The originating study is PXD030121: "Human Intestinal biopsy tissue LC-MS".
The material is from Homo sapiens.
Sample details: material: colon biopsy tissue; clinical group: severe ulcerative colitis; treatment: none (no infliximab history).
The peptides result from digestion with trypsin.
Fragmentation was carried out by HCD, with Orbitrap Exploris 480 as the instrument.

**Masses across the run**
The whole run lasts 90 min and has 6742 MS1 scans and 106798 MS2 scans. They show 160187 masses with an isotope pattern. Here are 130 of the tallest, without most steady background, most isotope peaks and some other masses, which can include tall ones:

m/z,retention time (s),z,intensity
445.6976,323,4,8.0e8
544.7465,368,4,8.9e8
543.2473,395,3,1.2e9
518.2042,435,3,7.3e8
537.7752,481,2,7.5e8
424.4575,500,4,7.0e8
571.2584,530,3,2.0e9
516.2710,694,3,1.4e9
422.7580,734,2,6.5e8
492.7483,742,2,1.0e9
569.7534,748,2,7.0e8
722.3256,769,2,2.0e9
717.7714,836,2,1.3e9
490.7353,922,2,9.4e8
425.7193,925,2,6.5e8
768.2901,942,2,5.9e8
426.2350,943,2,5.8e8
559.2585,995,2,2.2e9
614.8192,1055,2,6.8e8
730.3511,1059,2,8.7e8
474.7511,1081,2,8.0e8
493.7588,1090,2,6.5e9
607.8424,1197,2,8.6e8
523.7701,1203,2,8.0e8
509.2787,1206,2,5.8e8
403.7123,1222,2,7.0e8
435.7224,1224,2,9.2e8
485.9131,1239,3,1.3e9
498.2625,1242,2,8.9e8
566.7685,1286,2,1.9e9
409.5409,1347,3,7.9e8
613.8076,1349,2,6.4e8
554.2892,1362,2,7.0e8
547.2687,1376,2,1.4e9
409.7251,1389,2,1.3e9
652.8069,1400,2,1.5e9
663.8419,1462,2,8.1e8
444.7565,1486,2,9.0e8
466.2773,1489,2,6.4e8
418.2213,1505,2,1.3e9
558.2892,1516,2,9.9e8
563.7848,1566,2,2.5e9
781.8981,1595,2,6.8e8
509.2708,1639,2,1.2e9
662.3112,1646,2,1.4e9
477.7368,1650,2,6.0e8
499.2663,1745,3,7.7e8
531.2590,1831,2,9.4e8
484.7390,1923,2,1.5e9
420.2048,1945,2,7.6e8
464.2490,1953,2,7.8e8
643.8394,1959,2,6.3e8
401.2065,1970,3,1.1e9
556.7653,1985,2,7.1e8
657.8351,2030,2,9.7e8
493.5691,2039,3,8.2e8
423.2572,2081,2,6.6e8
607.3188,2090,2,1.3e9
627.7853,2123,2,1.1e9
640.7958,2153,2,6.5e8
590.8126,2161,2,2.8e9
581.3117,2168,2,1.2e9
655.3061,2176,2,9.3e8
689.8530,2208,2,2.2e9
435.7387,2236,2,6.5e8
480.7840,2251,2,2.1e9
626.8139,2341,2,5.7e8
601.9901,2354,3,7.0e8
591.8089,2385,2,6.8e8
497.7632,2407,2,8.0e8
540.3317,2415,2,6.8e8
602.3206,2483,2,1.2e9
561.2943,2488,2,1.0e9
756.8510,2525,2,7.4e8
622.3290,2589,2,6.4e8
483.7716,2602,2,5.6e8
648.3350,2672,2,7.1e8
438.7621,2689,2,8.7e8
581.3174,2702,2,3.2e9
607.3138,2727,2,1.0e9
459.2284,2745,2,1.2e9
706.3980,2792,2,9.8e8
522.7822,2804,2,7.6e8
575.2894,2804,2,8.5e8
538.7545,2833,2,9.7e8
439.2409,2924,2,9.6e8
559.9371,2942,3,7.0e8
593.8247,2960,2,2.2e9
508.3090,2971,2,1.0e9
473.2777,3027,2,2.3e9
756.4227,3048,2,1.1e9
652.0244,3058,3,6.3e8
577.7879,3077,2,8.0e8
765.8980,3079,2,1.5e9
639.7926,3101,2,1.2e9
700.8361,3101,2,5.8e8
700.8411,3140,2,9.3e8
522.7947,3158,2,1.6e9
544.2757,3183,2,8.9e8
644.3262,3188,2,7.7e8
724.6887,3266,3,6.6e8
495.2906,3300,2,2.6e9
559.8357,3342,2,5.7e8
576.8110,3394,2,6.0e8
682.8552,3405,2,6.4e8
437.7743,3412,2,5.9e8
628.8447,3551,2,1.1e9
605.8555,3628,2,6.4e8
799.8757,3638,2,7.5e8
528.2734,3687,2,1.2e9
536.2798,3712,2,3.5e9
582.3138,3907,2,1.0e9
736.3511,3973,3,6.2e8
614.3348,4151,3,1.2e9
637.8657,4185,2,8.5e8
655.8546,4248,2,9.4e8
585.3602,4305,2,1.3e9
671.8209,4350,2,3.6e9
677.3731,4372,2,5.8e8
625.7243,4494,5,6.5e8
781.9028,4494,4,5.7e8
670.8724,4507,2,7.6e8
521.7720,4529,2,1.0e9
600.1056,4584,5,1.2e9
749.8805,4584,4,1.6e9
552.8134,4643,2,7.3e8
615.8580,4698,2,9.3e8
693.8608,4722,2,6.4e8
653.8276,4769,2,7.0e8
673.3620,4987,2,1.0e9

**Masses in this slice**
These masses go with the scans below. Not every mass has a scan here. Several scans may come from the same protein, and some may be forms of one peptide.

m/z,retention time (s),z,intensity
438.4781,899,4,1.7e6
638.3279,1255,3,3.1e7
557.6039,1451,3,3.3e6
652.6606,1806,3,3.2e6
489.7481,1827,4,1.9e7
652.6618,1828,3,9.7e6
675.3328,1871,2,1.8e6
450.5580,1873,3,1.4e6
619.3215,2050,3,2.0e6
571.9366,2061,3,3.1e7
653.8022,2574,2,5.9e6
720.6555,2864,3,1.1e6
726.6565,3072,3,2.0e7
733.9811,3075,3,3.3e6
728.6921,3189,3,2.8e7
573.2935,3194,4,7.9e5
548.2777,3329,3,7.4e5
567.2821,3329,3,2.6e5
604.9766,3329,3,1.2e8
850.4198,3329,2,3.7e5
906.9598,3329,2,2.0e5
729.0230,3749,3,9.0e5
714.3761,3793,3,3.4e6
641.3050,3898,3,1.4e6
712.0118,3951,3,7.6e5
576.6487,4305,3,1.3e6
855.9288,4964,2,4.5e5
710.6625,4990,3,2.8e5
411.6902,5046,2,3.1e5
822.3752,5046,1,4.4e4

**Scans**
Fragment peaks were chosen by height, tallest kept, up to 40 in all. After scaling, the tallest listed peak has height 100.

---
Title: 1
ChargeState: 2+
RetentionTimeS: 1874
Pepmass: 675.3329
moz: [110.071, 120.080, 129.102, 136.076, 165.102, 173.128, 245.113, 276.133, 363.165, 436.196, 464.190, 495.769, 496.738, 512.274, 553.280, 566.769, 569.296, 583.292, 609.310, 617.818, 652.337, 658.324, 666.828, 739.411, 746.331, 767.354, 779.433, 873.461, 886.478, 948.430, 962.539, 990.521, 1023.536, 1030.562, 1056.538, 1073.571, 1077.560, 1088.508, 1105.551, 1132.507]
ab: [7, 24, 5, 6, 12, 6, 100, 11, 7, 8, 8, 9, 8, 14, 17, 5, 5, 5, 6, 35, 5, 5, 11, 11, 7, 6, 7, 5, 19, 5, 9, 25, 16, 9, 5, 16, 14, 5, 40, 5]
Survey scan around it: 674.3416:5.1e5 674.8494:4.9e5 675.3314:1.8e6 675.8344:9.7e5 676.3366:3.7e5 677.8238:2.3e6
Candidates: {"DPNHFRPAGLPE": "very strong, 99%"}
Fragment ions: 110.07 (imm H); 120.08 (imm F); 245.11 (y2); 436.20 (a4); 464.19 (b4); 496.74 (b9++); 512.27 (y9++); 553.28 (b10++); 569.30 (y10++); 609.31 (y11-NH3++); 617.82 (y11++); 666.83 (precursor-NH3++); 739.41 (y7); 767.35 (b6); 886.48 (y8); 1023.54 (y9); 1077.56 (a10); 1105.55 (b10)

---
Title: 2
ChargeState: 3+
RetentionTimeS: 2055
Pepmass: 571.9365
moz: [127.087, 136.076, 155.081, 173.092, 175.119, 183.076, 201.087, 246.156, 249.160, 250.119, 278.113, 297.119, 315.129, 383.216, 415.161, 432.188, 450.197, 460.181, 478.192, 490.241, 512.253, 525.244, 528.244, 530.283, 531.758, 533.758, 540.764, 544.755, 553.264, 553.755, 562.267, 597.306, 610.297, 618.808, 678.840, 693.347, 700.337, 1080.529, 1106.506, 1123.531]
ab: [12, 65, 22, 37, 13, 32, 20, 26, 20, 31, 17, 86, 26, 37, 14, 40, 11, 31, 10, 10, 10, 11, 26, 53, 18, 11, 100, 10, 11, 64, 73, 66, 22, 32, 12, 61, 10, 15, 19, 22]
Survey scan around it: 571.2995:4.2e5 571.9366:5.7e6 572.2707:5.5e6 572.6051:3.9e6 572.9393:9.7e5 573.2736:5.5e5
Candidates: {"EANYIGSDK[+43.0058]YFHAR": "strong, 90%"}
Fragment ions: 136.08 (imm Y); 173.09 (a2); 175.12 (y1); 183.08 (b2-H2O); 201.09 (b2); 246.16 (y2); 250.12 (int(NY-CO)); 278.11 (int(NY)); 297.12 (b3-H2O); 315.13 (b3); 383.22 (y3); 450.20 (a4); 460.18 (b4-H2O); 478.19 (b4); 490.24 (y7++); 525.24 (y8-NH3++); 530.28 (y4); 533.76 (y8++); 553.26 (y9-H2O++); 553.76 (y9-NH3++); 562.27 (y9++); 610.30 (y10-NH3++); 618.81 (y10++); 693.35 (y5); 700.34 (y11++); 1106.51 (y9-NH3); 1123.53 (y9)

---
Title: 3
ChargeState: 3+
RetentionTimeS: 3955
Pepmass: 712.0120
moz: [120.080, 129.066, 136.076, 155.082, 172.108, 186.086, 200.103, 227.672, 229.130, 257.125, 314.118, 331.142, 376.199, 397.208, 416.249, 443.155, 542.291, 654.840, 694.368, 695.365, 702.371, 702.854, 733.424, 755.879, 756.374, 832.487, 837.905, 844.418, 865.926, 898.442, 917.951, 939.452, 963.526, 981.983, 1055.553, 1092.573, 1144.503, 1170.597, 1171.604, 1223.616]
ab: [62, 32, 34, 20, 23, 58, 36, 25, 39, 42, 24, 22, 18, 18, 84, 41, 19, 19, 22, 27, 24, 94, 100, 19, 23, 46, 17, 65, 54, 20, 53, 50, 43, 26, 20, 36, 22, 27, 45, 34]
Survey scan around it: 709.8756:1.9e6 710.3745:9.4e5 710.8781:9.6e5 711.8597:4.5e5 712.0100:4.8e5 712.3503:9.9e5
Candidates: no peptide assigned

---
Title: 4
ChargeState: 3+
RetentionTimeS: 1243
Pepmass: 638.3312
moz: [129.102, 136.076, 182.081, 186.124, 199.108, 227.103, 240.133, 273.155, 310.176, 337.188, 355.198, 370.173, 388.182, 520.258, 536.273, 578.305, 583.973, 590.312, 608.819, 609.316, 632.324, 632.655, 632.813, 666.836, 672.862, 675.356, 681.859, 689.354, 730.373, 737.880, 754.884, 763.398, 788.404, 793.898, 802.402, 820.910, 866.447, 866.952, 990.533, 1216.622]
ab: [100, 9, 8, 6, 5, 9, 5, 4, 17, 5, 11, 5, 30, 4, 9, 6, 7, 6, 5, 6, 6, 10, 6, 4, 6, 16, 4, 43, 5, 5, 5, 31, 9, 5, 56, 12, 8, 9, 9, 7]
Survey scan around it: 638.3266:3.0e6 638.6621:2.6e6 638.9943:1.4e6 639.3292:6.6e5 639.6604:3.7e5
Candidates: {"SGKDPNHFRPAGLPEKY": "very strong, 99%"}
Fragment ions: 136.08 (imm Y); 182.08 (y1); 186.12 (int(GK)); 199.11 (int(PE-CO)); 227.10 (int(PE)); 273.16 (b3); 310.18 (y2); 337.19 (int(PEK-H2O)); 355.20 (int(PEK)); 370.17 (b4-H2O); 388.18 (b4); 520.26 (b9++); 536.27 (y4); 590.31 (y15+++); 609.32 (y16+++); 632.32 (precursor-H2O+++); 632.66 (precursor-NH3+++); 632.81 (b12++); 689.35 (b13++); 737.88 (b14++); 754.88 (y13-NH3++); 763.40 (y13++); 802.40 (b15++); 820.91 (y14++); 866.45 (b16++); 866.95 (b16++ M+1)

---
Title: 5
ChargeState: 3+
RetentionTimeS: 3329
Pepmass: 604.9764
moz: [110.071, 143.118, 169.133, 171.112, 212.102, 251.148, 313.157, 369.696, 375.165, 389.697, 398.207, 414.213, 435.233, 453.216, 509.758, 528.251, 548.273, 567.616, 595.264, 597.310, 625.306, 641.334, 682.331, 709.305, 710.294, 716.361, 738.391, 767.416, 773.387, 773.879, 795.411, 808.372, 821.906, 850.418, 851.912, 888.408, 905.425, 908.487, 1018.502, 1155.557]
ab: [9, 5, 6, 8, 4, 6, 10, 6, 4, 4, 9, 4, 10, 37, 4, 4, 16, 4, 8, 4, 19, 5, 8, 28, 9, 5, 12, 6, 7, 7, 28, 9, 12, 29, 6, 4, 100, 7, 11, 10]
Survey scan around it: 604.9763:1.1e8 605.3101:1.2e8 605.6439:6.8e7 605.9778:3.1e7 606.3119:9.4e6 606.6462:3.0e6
Candidates: {"LGPNYLHIPVNC[+57.0215]PYR": "very strong, 99%"}
Fragment ions: 110.07 (imm H); 143.12 (a2); 171.11 (b2); 212.10 (int(PN)); 251.15 (int(LH)); 375.17 (int(PNY)); 389.70 (b7-NH3++); 398.21 (b7++); 414.21 (int(YLH)); 435.23 (y3); 453.22 (y7++); 509.76 (y8++); 528.25 (int(NYLH)); 548.27 (y13+++); 595.26 (y4); 625.31 (int(PNYLH)); 709.31 (y5); 716.36 (y11++); 738.39 (int(PNYLHI)); 767.42 (a7); 773.39 (y12++); 795.41 (b7); 808.37 (y6); 821.91 (y13++); 850.42 (y14++); 905.43 (y7); 908.49 (b8); 1018.50 (y8); 1155.56 (y9)

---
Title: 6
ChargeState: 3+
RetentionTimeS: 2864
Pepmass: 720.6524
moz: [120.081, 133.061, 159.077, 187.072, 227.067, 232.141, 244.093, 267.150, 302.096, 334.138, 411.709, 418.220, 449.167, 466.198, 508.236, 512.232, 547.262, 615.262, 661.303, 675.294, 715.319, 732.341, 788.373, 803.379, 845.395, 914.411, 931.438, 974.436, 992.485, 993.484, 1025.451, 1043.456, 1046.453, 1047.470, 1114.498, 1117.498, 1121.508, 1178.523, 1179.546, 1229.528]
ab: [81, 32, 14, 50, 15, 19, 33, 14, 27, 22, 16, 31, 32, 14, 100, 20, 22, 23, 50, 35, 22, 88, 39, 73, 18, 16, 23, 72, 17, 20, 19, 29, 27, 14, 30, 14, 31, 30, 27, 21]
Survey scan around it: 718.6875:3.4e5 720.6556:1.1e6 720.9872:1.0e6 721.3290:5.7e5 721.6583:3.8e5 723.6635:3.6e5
Candidates: {"FFGHGAED[-18.0106]SLADQAANEWGR": "very weak, 15%", "FFGHGAEDS[-18.0106]LADQAANEWGR": "very weak, 10%", "FFGHGAE[-18.0106]DSLADQAANEWGR": "very weak, 10%"}
The peaks do not settle the modification site.
Fragment ions for the leading candidate: 120.08 (imm F); 159.08 (int(AD-CO)); 187.07 (int(AD)); 227.07 (int(ED[-18.0106])); 232.14 (y2); 244.09 (int(DQ)); 267.15 (a2); 418.22 (y3); 547.26 (y4); 615.26 (b12++); 661.30 (y5); 715.32 (y6-NH3); 732.34 (y6); 803.38 (y7); 914.41 (y8-NH3); 931.44 (y8); 1025.45 (b10-H2O); 1043.46 (b10); 1046.45 (y9); 1114.50 (b11); 1117.50 (y10); 1229.53 (b12)

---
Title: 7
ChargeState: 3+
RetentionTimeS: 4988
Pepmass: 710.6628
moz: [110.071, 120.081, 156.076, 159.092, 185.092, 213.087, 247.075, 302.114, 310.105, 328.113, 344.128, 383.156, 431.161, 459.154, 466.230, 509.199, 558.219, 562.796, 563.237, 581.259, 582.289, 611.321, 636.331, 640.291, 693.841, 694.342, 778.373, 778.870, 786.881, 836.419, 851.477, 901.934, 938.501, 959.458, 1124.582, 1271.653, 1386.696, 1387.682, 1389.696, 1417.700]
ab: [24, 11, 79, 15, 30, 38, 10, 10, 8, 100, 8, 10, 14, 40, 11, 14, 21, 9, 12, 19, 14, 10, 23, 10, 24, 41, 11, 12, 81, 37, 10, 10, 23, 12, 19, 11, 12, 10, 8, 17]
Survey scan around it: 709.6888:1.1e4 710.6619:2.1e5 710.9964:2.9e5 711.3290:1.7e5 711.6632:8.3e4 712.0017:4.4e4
Candidates: {"DPDMVWDFWSLRPESLH": "very strong, 99%"}
Fragment ions: 110.07 (imm H); 120.08 (imm F); 156.08 (y1); 159.09 (imm W); 185.09 (a2); 213.09 (b2); 247.08 (int(DM)); 302.11 (int(WD)); 310.11 (b3-H2O); 328.11 (b3); 344.13 (int(PDM)); 431.16 (a4); 459.15 (b4); 558.22 (b5); 562.80 (y9++); 582.29 (y5); 636.33 (y10++); 693.84 (y11++); 778.37 (y12-NH3++); 778.87 (y12-NH3++ M+1); 786.88 (y12++); 836.42 (y13++); 851.48 (y7); 901.93 (y14++); 938.50 (y8); 959.46 (y15++); 1124.58 (y9); 1271.65 (y10); 1386.70 (y11)

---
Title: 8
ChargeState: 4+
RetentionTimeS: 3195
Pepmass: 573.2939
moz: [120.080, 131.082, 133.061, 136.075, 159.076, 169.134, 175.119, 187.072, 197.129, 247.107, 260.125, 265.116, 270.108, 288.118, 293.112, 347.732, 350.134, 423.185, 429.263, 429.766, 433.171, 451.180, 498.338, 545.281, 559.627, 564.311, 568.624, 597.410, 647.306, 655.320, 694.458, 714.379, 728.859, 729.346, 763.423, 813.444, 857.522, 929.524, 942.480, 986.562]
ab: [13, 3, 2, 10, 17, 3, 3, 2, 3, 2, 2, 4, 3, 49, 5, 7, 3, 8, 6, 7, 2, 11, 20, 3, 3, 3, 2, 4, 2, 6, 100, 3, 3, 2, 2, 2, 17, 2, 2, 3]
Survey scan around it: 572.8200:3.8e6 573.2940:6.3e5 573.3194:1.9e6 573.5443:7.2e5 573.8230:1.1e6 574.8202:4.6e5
Candidates: {"VVHAK[+43.0058]GAGAFGYFEVTHDITK": "very weak, 30%", "[+43.0058]-VVHAKGAGAFGYFEVTHDITK": "very weak, 5%"}
The peaks do not settle the modification site.
Fragment ions for the leading candidate: 120.08 (imm F); 136.08 (imm Y); 545.28 (y9++); 655.32 (y11++); 714.38 (y6); 728.86 (y12++); 763.42 (b8); 813.44 (y7); 942.48 (y8)

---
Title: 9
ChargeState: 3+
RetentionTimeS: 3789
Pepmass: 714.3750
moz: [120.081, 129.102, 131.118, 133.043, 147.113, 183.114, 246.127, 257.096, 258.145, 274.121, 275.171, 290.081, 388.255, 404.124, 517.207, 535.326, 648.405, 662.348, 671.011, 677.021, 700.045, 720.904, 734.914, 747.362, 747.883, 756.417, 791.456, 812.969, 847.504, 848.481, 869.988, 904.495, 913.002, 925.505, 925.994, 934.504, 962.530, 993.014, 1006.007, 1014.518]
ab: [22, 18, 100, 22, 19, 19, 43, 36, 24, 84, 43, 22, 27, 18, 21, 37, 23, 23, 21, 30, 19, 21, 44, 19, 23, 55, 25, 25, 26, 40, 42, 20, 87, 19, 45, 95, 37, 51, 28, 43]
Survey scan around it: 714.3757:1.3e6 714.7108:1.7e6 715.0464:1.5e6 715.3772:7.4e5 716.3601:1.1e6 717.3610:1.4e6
Candidates: {"LC[+57.0215]ENIAGHLK[+43.0058]DAQIFIQK": "weak, 60%", "LC[+57.0215]ENIAGHLK[+43.0058]DAQLFIQK": "very weak, 20%"}
Mass alone cannot separate the I and L versions.
Fragment ions for the leading candidate: 120.08 (imm F); 129.10 (y1-H2O); 133.04 (imm C(cam)); 147.11 (y1); 246.13 (a2); 258.15 (y2-NH3); 274.12 (b2); 275.17 (y2); 290.08 (int(C[+57.0215]E)); 388.26 (y3); 404.12 (int(C[+57.0215]EN)); 517.21 (b4); 535.33 (y4); 648.41 (y5); 720.90 (y12++); 747.36 (b13++); 756.42 (y13++); 812.97 (y14++); 847.50 (y7); 869.99 (y15++); 925.51 (y16-H2O++); 925.99 (y16-NH3++); 934.50 (y16++); 962.53 (y8); 1006.01 (y17-NH3++); 1014.52 (y17++)

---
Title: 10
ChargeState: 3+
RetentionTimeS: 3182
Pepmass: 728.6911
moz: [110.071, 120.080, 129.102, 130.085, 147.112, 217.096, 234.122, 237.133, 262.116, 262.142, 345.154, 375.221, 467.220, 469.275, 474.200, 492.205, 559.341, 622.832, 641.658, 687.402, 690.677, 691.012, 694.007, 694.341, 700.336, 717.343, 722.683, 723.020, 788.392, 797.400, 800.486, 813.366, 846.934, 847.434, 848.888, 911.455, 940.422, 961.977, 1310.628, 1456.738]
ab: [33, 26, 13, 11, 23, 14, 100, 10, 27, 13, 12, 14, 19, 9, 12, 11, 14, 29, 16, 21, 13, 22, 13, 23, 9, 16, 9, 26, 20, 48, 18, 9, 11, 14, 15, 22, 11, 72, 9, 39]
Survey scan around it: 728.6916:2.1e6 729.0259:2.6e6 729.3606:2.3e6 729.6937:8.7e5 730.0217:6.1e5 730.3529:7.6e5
Candidates: {"NFTEVHPDYGSHIQALLDK": "very strong, 99%"}
Fragment ions: 110.07 (imm H); 120.08 (imm F); 129.10 (y1-H2O); 130.09 (y1-NH3); 147.11 (y1); 234.12 (a2); 237.13 (int(VH)); 262.12 (b2); 262.14 (y2); 345.15 (b3-H2O); 375.22 (y3); 467.22 (int(TEVH)); 469.28 (y8++); 474.20 (b4-H2O); 492.21 (b4); 559.34 (y5); 622.83 (y11++); 641.66 (y17+++); 687.40 (y6); 690.68 (y18+++); 691.01 (y18+++ M+1); 722.68 (precursor-H2O+++); 723.02 (precursor-NH3+++); 788.39 (y14-H2O++); 797.40 (y14++); 800.49 (y7); 813.37 (b14++); 846.93 (y15++); 847.43 (y15++ M+1); 848.89 (b15++); 911.46 (y16++); 940.42 (b8); 961.98 (b17++); 1456.74 (y13)

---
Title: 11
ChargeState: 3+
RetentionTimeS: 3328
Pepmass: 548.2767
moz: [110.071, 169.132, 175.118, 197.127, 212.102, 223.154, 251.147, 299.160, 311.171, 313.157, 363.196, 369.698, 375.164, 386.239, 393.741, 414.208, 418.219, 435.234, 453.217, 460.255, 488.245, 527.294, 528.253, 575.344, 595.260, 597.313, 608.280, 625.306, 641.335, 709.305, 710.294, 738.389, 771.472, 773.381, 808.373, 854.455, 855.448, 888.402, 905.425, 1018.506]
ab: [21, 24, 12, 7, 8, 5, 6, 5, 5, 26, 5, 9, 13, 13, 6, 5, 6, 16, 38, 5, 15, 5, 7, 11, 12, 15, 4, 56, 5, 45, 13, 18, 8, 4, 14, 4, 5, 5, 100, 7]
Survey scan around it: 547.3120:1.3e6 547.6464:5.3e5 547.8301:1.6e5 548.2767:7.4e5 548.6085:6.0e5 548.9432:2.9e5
Compared with scan 5, this peptide measures about 170.10 Da lighter. The two peak together, so the shorter may have broken off the longer in the ion source. The peaks in common include scan 5's y3, y4, y5, y6, y7, y7++, y8 and y12++. Shifted by that mass, divided by the ion's charge: that scan's b7 to 625.31 (b5 here), b7++ to 313.16 (b5++ here), b8 to 738.39 (b6 here).
Candidates: {"PNYLHIPVNC[+57.0215]PYR": "very strong, 99%"}
Fragment ions: 110.07 (imm H); 169.13 (int(PV-CO)); 175.12 (y1); 197.13 (int(PV)); 212.10 (b2); 223.15 (int(LH-CO)); 251.15 (int(LH)); 311.17 (int(PVN)); 313.16 (b5++); 369.70 (b6++); 375.16 (b3); 414.21 (int(YLH)); 435.23 (y3); 453.22 (y7++); 460.26 (a4); 488.25 (b4); 527.29 (int(YLHI)); 528.25 (int(NYLH)); 595.26 (y4); 597.31 (a5); 608.28 (b5-NH3); 625.31 (b5); 709.31 (y5); 738.39 (b6); 773.38 (y12++); 808.37 (y6); 888.40 (y7-NH3); 905.43 (y7); 1018.51 (y8)

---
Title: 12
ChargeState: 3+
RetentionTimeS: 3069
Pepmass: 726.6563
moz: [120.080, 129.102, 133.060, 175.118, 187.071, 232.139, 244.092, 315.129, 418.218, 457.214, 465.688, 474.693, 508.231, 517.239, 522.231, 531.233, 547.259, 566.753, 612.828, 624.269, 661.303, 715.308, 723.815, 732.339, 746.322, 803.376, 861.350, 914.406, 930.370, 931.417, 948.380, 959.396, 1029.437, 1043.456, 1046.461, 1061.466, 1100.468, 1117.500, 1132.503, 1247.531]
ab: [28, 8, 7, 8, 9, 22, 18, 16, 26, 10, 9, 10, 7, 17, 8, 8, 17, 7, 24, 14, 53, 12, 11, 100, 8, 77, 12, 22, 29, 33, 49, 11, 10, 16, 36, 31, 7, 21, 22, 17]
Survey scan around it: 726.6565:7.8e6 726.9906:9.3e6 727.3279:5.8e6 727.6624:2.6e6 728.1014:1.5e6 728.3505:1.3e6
Candidates: {"FFGHGAEDSLADQAANEWGR": "very strong, 99%"}
Fragment ions: 120.08 (imm F); 175.12 (y1); 187.07 (int(AD)); 232.14 (y2); 244.09 (int(DQ)); 315.13 (int(ADQ)); 418.22 (y3); 457.21 (y8-H2O++); 465.69 (b9-H2O++); 474.69 (b9++); 522.23 (b10-H2O++); 531.23 (b10++); 547.26 (y4); 566.75 (b11++); 624.27 (b12++); 661.30 (y5); 715.31 (y6-NH3); 723.82 (b14++); 732.34 (y6); 746.32 (b7); 803.38 (y7); 861.35 (b8); 914.41 (y8-NH3); 930.37 (b9-H2O); 948.38 (b9); 1029.44 (y9-NH3); 1043.46 (b10-H2O); 1046.46 (y9); 1061.47 (b10); 1100.47 (y10-NH3); 1117.50 (y10); 1132.50 (b11); 1247.53 (b12)

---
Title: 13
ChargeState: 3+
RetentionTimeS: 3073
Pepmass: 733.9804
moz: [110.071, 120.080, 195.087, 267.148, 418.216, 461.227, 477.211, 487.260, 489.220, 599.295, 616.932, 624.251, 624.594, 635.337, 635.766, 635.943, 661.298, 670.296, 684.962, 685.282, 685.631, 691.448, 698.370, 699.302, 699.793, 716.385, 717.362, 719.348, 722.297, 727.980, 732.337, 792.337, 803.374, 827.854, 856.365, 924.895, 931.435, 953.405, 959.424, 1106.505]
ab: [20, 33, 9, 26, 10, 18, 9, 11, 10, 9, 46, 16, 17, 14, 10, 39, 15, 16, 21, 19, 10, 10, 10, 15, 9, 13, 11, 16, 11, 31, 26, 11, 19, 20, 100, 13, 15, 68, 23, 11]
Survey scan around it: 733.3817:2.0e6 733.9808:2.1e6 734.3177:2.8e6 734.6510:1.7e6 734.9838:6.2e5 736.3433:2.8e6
Compared with scan 12, the neutral mass is about 21.97 Da heavier. The peaks in common include that scan's y3, y5, y6 and y7.
Candidates: {"FFGHGAEDSLADQAANEWGR and a sodium ion in place of a proton (+21.982 Da), position not fixed by the fragments": "strong, 90%"}
Fragment ions: 110.07 (imm H); 120.08 (imm F); 195.09 (int(GH)); 267.15 (a2); 418.22 (y3); 461.23 (a4); 489.22 (b4); 616.93 (y17+++); 635.94 (y18+++); 661.30 (y5); 684.96 (y19+++); 727.98 (precursor-H2O+++); 732.34 (y6); 792.34 (y14++); 803.37 (y7); 827.85 (y15++); 856.37 (y16++); 924.90 (y17++); 931.44 (y8); 953.41 (y18++)

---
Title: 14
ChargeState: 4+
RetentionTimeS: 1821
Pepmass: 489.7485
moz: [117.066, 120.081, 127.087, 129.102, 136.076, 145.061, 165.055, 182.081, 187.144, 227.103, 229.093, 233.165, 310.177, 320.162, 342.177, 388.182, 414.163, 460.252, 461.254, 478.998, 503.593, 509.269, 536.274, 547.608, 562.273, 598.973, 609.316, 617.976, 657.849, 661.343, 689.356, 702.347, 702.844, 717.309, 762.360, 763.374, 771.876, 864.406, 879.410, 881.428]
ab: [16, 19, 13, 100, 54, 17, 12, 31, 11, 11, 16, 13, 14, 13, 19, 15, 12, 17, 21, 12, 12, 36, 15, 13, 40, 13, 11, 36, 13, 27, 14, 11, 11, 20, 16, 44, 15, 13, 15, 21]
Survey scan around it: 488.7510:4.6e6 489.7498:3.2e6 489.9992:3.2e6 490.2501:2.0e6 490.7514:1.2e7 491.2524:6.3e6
Candidates: unknown

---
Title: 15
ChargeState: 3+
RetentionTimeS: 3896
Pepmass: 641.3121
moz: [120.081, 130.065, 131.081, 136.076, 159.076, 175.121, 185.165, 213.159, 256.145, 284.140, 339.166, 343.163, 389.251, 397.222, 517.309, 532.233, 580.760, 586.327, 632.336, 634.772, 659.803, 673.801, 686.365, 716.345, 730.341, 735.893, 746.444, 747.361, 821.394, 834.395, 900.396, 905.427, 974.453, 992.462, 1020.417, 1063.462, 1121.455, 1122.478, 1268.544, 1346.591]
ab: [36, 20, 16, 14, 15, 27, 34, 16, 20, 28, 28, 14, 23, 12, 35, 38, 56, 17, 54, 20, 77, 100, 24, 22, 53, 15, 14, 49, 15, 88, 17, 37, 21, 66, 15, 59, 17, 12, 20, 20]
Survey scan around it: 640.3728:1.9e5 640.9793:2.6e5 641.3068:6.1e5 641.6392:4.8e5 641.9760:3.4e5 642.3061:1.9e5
Candidates: {"LVQDVVFTDEMAHFDR": "moderate, 75%"}
Fragment ions: 120.08 (imm F); 175.12 (y1); 185.17 (a2); 213.16 (b2); 634.77 (y10++); 1020.42 (y8); 1121.46 (y9); 1268.54 (y10)

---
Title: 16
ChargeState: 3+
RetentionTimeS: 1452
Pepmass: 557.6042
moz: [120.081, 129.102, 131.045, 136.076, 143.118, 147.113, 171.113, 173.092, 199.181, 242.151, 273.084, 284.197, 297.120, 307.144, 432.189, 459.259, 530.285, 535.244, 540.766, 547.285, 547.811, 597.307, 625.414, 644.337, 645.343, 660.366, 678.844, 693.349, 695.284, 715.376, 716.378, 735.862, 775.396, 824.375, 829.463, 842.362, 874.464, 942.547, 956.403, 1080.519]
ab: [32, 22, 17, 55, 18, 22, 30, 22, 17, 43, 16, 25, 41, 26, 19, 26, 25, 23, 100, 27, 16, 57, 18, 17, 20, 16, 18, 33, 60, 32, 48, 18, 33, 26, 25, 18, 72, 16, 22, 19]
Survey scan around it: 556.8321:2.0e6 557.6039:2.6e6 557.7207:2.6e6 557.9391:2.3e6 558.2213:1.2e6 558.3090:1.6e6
Relative to scan 2, this peptide measures about 43.00 Da lighter. The peaks in common include scan 2's y4 and y5. Moved by the same mass, divided by the ion's charge: that scan's y9 to 1080.52, y9++ to 540.77, y10++ to 597.31, y11++ to 678.84.
Candidates: {"EANYIGSDKYFHAR": "strong, 90%"}
Fragment ions: 120.08 (imm F); 136.08 (imm Y); 173.09 (a2); 297.12 (b3-H2O); 530.29 (y4); 540.77 (y9++); 597.31 (y10++); 678.84 (y11++); 693.35 (y5); 735.86 (y12++); 1080.52 (y9)
Probable co-eluting peptide: AVLIAGQPGTGK, charge 2, m/z 556.33; its peaks: 147.11 (y1); 171.11 (b2); 284.20 (b3); 459.26 (y5); 644.34 (y7); 715.38 (y8)

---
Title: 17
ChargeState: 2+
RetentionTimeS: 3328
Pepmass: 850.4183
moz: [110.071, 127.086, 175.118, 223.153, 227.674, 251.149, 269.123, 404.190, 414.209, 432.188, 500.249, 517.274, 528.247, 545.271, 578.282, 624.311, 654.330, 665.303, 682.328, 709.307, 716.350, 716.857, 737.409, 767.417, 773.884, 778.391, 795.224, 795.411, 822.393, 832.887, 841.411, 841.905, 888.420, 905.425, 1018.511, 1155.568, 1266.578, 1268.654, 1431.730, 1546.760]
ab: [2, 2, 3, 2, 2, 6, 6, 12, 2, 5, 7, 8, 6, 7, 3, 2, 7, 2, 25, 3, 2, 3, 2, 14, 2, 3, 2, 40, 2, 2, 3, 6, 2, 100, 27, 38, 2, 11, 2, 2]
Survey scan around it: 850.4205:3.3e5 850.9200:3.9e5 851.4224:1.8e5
Compared with scan 11, this peptide measures about 57.01 Da heavier. The two peak together, so the shorter may have broken off the longer in the ion source. Shared peaks include scan 11's y1, y5, y7 and y8. Moved by the same mass: that scan's b2 to 269.12 (b3 here), b3 to 432.19 (b4 here), b4 to 545.27 (b5 here), b5 to 682.33 (b6 here), b6 to 795.41 (b7 here).
Candidates: {"GPNYLHIPVNC[+57.0215]PYR": "very strong, 99%"}
Fragment ions: 110.07 (imm H); 127.09 (a2); 175.12 (y1); 223.15 (int(LH-CO)); 251.15 (int(LH)); 269.12 (b3); 404.19 (a4); 414.21 (int(YLH)); 432.19 (b4); 517.27 (a5); 528.25 (b5-NH3); 545.27 (b5); 578.28 (y9++); 654.33 (a6); 665.30 (b6-NH3); 682.33 (b6); 709.31 (y5); 767.42 (a7); 778.39 (b7-NH3); 795.41 (b7); 841.41 (precursor-H2O++); 841.91 (precursor-NH3++); 905.43 (y7); 1018.51 (y8); 1155.57 (y9); 1268.65 (y10); 1431.73 (y11)

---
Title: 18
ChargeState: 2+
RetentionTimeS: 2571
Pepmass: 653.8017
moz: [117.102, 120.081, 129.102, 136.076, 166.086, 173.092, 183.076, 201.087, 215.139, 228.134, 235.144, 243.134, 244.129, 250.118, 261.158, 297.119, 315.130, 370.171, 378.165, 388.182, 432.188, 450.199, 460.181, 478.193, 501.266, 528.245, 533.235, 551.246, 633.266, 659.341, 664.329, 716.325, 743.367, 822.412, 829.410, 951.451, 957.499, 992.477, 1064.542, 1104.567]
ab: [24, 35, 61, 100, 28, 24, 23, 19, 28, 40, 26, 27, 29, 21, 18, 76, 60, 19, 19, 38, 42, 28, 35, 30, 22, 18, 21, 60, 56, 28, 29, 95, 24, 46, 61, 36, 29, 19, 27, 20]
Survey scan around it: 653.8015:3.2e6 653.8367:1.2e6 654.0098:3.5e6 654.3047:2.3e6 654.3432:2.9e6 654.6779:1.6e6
Compared with scan 2, the neutral mass is about 407.20 Da lighter. Shared peaks include scan 2's b2, b3 and b4. Moved by the same mass: that scan's y9 to 716.33 (y6 here).
Candidates: {"EANYIGSDKYF": "very strong, 99%"}
Fragment ions: 120.08 (imm F); 136.08 (imm Y); 166.09 (y1); 173.09 (a2); 183.08 (b2-H2O); 201.09 (b2); 244.13 (int(DK)); 297.12 (b3-H2O); 315.13 (b3); 388.18 (int(GSDK)); 450.20 (a4); 460.18 (b4-H2O); 478.19 (b4); 716.33 (y6); 829.41 (y7); 992.48 (y8)

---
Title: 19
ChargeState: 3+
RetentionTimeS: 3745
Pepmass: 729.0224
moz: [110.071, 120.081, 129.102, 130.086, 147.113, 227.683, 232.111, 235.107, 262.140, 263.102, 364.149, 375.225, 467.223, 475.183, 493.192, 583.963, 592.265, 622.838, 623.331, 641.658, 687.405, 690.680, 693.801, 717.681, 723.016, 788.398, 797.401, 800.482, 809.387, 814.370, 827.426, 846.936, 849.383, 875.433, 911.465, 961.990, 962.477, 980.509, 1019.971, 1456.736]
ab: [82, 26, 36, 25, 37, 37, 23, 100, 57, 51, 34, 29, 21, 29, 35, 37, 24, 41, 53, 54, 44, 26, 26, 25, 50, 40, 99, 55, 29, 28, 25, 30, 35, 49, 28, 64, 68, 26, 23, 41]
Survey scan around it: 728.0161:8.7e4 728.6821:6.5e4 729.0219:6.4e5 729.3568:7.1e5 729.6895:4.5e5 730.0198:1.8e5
Compared with scan 10, this peptide measures about 0.99 Da heavier. Recurring here: scan 10's y7, y11++, y13, y14++, y15++, y16++, y17+++ and y18+++. Shifted by that mass, divided by the ion's charge: scan 10's b4 to 493.19, b15++ to 849.38, b17++ to 962.48.
Candidates: {"N[+0.9840]FTEVHPDYGSHIQALLDK": "very strong, 98%"}
Fragment ions: 110.07 (imm H); 120.08 (imm F); 129.10 (y1-H2O); 130.09 (y1-NH3); 147.11 (y1); 235.11 (a2); 262.14 (y2); 263.10 (b2); 364.15 (b3); 375.23 (y3); 467.22 (int(TEVH)); 475.18 (b4-H2O); 493.19 (b4); 592.27 (b5); 622.84 (y11++); 641.66 (y17+++); 687.41 (y6); 690.68 (y18+++); 723.02 (precursor-H2O+++); 788.40 (y14-H2O++); 797.40 (y14++); 800.48 (y7); 846.94 (y15++); 849.38 (b15++); 911.47 (y16++); 961.99 (y17++); 962.48 (b17++); 1019.97 (b18++); 1456.74 (y13)

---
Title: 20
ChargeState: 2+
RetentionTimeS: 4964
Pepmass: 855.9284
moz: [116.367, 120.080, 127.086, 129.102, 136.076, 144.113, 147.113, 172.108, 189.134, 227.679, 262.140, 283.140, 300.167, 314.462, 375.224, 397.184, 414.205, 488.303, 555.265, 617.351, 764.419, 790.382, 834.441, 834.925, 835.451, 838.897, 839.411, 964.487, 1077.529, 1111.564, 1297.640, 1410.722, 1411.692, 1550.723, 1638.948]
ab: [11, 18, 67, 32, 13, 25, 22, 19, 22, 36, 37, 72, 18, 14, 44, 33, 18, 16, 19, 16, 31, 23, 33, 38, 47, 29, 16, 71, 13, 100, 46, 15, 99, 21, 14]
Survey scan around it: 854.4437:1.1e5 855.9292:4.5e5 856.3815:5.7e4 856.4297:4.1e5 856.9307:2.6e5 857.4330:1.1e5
Candidates: {"K[+43.0058]QNWFEAFEILDK": "moderate, 80%", "[+43.0058]-KQNWFEAFEILDK": "very weak, 10%"}
The peaks do not settle the modification site.
Fragment ions for the leading candidate: 120.08 (imm F); 129.10 (y1-H2O); 144.11 (a1); 147.11 (y1); 262.14 (y2); 283.14 (b2-NH3); 300.17 (b2); 375.22 (y3); 397.18 (b3-NH3); 414.21 (b3); 488.30 (y4); 617.35 (y5); 764.42 (y6); 835.45 (y7); 964.49 (y8); 1111.56 (y9); 1297.64 (y10); 1411.69 (y11)

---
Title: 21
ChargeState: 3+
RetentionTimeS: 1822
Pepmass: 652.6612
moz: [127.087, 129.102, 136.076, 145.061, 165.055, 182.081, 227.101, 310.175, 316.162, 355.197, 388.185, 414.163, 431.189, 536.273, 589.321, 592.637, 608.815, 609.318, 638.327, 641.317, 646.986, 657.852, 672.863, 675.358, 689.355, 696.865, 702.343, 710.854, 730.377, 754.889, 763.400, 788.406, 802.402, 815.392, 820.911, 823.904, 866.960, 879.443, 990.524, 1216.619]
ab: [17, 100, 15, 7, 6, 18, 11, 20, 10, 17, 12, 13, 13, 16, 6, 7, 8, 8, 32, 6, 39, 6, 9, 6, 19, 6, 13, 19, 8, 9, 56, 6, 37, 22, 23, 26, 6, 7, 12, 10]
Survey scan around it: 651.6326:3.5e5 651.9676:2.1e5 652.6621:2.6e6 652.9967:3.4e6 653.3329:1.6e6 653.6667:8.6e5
Compared with scan 4, the neutral mass is about 42.99 Da heavier. Recurring here: that scan's y1, y2, y4, y13++ and y14++. Shifted by that mass, divided by the ion's charge: that scan's b13++ to 710.85, b15++ to 823.90.
Candidates: {"SGK[+43.0058]DPNHFRPAGLPEKY": "moderate, 80%", "[+43.0058]-SGKDPNHFRPAGLPEKY": "very weak, 5%"}
The peaks do not settle the modification site.
Fragment ions for the leading candidate: 136.08 (imm Y); 145.06 (b2); 182.08 (y1); 227.10 (int(PE)); 310.18 (y2); 316.16 (b3); 355.20 (int(PEK)); 414.16 (b4-NH3); 431.19 (b4); 536.27 (y4); 589.32 (y10++); 646.99 (precursor-NH3+++); 657.85 (y11++); 689.36 (y6-NH3); 702.34 (b13-NH3++); 710.85 (b13++); 754.89 (y13-NH3++); 763.40 (y13++); 815.39 (b15-NH3++); 820.91 (y14++); 823.90 (b15++); 879.44 (b16-NH3++)

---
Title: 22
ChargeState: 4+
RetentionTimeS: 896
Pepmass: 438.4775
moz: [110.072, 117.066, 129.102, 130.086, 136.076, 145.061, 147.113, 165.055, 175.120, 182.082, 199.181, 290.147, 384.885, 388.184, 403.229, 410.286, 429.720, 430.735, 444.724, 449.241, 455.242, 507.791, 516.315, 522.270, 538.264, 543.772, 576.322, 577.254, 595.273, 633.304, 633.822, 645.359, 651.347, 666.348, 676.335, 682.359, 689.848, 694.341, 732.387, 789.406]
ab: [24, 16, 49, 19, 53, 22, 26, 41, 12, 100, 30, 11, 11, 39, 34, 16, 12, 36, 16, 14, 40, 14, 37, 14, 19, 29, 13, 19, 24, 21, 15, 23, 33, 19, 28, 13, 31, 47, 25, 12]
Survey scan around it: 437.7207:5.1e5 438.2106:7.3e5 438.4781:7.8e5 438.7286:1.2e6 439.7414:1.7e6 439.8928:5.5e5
Candidates: {"SGKDPN[+0.9840]HFRPAGLPEK": "strong, 95%"}
Fragment ions: 110.07 (imm H); 117.07 (a2); 129.10 (y1-H2O); 130.09 (y1-NH3); 145.06 (b2); 147.11 (y1); 388.18 (b4); 455.24 (y12+++); 507.79 (y9++); 576.32 (y10++); 633.30 (b12++); 682.36 (y12++); 689.85 (b13++)

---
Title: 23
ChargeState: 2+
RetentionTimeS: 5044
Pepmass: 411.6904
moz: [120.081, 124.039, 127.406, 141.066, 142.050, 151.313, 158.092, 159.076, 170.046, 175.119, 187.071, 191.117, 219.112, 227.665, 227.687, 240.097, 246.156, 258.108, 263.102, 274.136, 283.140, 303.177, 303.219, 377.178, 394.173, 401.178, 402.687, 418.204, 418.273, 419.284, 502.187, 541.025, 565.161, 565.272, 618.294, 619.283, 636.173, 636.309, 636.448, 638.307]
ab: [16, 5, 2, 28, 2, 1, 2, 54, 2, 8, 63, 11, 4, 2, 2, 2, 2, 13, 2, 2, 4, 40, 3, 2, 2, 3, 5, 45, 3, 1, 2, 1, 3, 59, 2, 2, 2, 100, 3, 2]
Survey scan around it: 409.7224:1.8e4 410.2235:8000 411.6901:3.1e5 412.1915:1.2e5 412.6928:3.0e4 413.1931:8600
Candidates: {"GEAFDGAR": "very strong, 99%"}
Fragment ions: 120.08 (imm F); 158.09 (y1-NH3); 159.08 (a2); 175.12 (y1); 187.07 (b2); 191.12 (int(AF-CO)); 219.11 (int(AF)); 240.10 (b3-H2O); 246.16 (y2); 258.11 (b3); 263.10 (int(FD)); 274.14 (y5-H2O++); 283.14 (y5++); 303.18 (y3); 401.18 (y4-NH3); 402.69 (precursor-H2O++); 418.20 (y4); 502.19 (b5-H2O); 565.27 (y5); 618.29 (y6-H2O); 619.28 (y6-NH3); 636.31 (y6)

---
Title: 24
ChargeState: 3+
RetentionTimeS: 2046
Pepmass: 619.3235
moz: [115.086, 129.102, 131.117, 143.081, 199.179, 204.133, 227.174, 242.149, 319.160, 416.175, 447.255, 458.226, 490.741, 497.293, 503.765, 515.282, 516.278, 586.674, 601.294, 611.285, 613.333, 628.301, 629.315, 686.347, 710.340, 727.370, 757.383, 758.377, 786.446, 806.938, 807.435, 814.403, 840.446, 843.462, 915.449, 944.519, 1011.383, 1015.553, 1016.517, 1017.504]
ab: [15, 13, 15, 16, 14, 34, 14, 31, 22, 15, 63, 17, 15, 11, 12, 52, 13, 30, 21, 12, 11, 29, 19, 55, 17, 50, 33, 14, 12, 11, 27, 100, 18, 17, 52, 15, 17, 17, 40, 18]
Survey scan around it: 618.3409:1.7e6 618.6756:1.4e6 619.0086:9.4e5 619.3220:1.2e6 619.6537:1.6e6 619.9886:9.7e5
Candidates: {"AAQK[+43.0058]ADVLTTGAGNPVGDK": "moderate, 75%"}
Fragment ions: 115.09 (a2); 129.10 (y1-H2O); 143.08 (b2); 319.16 (y3); 458.23 (y10++); 515.28 (y5); 611.29 (b6-NH3); 628.30 (b6); 629.32 (y6); 686.35 (y7); 710.34 (b7-NH3); 727.37 (b7); 757.38 (y8); 814.40 (y9); 840.45 (b8); 915.45 (y10)

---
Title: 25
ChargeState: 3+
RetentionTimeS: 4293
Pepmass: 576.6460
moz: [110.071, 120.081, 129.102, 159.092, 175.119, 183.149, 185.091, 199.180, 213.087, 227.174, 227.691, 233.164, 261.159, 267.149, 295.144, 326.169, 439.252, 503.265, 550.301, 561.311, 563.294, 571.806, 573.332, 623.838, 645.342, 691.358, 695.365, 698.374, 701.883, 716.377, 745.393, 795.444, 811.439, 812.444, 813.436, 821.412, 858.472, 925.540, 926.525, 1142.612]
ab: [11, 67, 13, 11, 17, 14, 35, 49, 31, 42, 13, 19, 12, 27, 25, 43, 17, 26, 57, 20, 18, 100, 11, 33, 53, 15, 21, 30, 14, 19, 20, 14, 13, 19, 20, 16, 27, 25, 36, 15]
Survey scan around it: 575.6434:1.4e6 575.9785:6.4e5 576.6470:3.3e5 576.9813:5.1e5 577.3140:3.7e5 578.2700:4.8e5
Candidates: {"DPILFPSFIHSQK[+43.0058]R": "strong, 85%"}
Fragment ions: 110.07 (imm H); 120.08 (imm F); 175.12 (y1); 185.09 (a2); 199.18 (int(IL-CO)); 213.09 (b2); 227.17 (int(IL)); 233.16 (int(LF-CO)); 261.16 (int(LF)); 326.17 (b3); 439.25 (b4); 561.31 (y4); 563.29 (y9-NH3++); 571.81 (y9++); 645.34 (y10++); 698.37 (y5); 701.88 (y11++); 1142.61 (y9)

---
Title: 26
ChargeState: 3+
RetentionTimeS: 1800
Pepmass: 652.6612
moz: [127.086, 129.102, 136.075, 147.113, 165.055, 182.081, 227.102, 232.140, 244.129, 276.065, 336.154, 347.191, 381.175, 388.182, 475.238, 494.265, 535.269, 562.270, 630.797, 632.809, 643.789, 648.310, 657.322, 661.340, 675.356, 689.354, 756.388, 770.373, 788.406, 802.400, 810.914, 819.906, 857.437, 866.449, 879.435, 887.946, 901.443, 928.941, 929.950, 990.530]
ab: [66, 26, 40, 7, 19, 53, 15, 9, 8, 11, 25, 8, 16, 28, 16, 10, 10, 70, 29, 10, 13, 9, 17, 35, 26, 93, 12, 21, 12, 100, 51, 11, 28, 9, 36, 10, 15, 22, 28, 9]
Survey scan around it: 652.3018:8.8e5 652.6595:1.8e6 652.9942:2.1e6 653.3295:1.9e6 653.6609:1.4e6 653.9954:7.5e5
Candidates: {"SGKDPNHFRPAGLPEK[+43.0058]Y": "weak, 40%"}
Fragment ions: 136.08 (imm Y); 182.08 (y1); 336.15 (y2-NH3); 388.18 (b4); 632.81 (b12++); 689.35 (b13++); 802.40 (b15++); 879.44 (b16-NH3++); 887.95 (b16++)

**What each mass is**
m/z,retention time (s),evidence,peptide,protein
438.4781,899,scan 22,SGKDPN[+0.9840]HFRPAGLPEK,SAA1
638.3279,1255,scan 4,SGKDPNHFRPAGLPEKY,SAA1
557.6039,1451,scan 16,EANYIGSDKYFHAR,SAA1 (or a close relative)
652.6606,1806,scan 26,SGKDPNHFRPAGLPEK[+43.0058]Y (only a guess),"SAA1, if the peptide is right"
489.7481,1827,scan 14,not assigned,-
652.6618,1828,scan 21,SGK[+43.0058]DPNHFRPAGLPEKY (site uncertain),SAA1
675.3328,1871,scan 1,DPNHFRPAGLPE,SAA1 (or a close relative)
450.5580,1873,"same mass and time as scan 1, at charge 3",DPNHFRPAGLPE,SAA1 (or a close relative)
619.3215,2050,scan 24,AAQK[+43.0058]ADVLTTGAGNPVGDK (uncertain),"CAT, if the peptide is right"
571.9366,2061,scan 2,EANYIGSDK[+43.0058]YFHAR,SAA1 (or a close relative)
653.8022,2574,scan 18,EANYIGSDKYF,SAA1 (or a close relative)
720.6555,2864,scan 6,FFGHGAED[-18.0106]SLADQAANEWGR (only a guess),"SAA1, if the peptide is right"
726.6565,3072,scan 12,FFGHGAEDSLADQAANEWGR,SAA1
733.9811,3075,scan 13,FFGHGAEDSLADQAANEWGR with a sodium ion in place of a proton (+21.982 Da); the site is not settled,SAA1
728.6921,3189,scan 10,NFTEVHPDYGSHIQALLDK,CAT
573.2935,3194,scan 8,VVHAK[+43.0058]GAGAFGYFEVTHDITK (only a guess),"CAT, if the peptide is right"
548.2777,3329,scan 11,PNYLHIPVNC[+57.0215]PYR,CAT
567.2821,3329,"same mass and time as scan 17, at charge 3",GPNYLHIPVNC[+57.0215]PYR,CAT
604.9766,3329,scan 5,LGPNYLHIPVNC[+57.0215]PYR,CAT
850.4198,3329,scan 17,GPNYLHIPVNC[+57.0215]PYR,CAT
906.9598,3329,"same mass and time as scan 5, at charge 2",LGPNYLHIPVNC[+57.0215]PYR,CAT
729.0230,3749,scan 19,N[+0.9840]FTEVHPDYGSHIQALLDK,CAT
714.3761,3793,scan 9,LC[+57.0215]ENIAGHLK[+43.0058]DAQIFIQK (uncertain),"CAT, if the peptide is right"
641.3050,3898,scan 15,LVQDVVFTDEMAHFDR (uncertain),"CAT, if the peptide is right"
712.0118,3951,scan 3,not assigned,-
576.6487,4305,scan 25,DPILFPSFIHSQK[+43.0058]R,CAT
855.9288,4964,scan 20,K[+43.0058]QNWFEAFEILDK (site uncertain),CPVL
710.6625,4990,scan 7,DPDMVWDFWSLRPESLH,CAT
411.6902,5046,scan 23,GEAFDGAR,SAA1 (or a close relative)
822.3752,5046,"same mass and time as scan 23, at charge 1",GEAFDGAR,SAA1 (or a close relative)

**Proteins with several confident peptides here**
- Scans 1, 2, 4, 12, 13, 16, 18, 21, 22 and 23: 7 peptides of Serum amyloid A-1 protein (SAA1, P0DJI8). These scans cover residues 26-33, 44-57 and 86-122 of its 122 residues. 4 of the peptides could also come from a close relative. Scans 6 and 26 may belong here too.
- Scans 5, 7, 10, 11, 17, 19 and 25: 6 peptides of Catalase (CAT, P04040). These scans cover residues 157-170, 178-194, 366-380 and 481-499 of its 527 residues. Scans 8, 9, 15 and 24 may belong here too.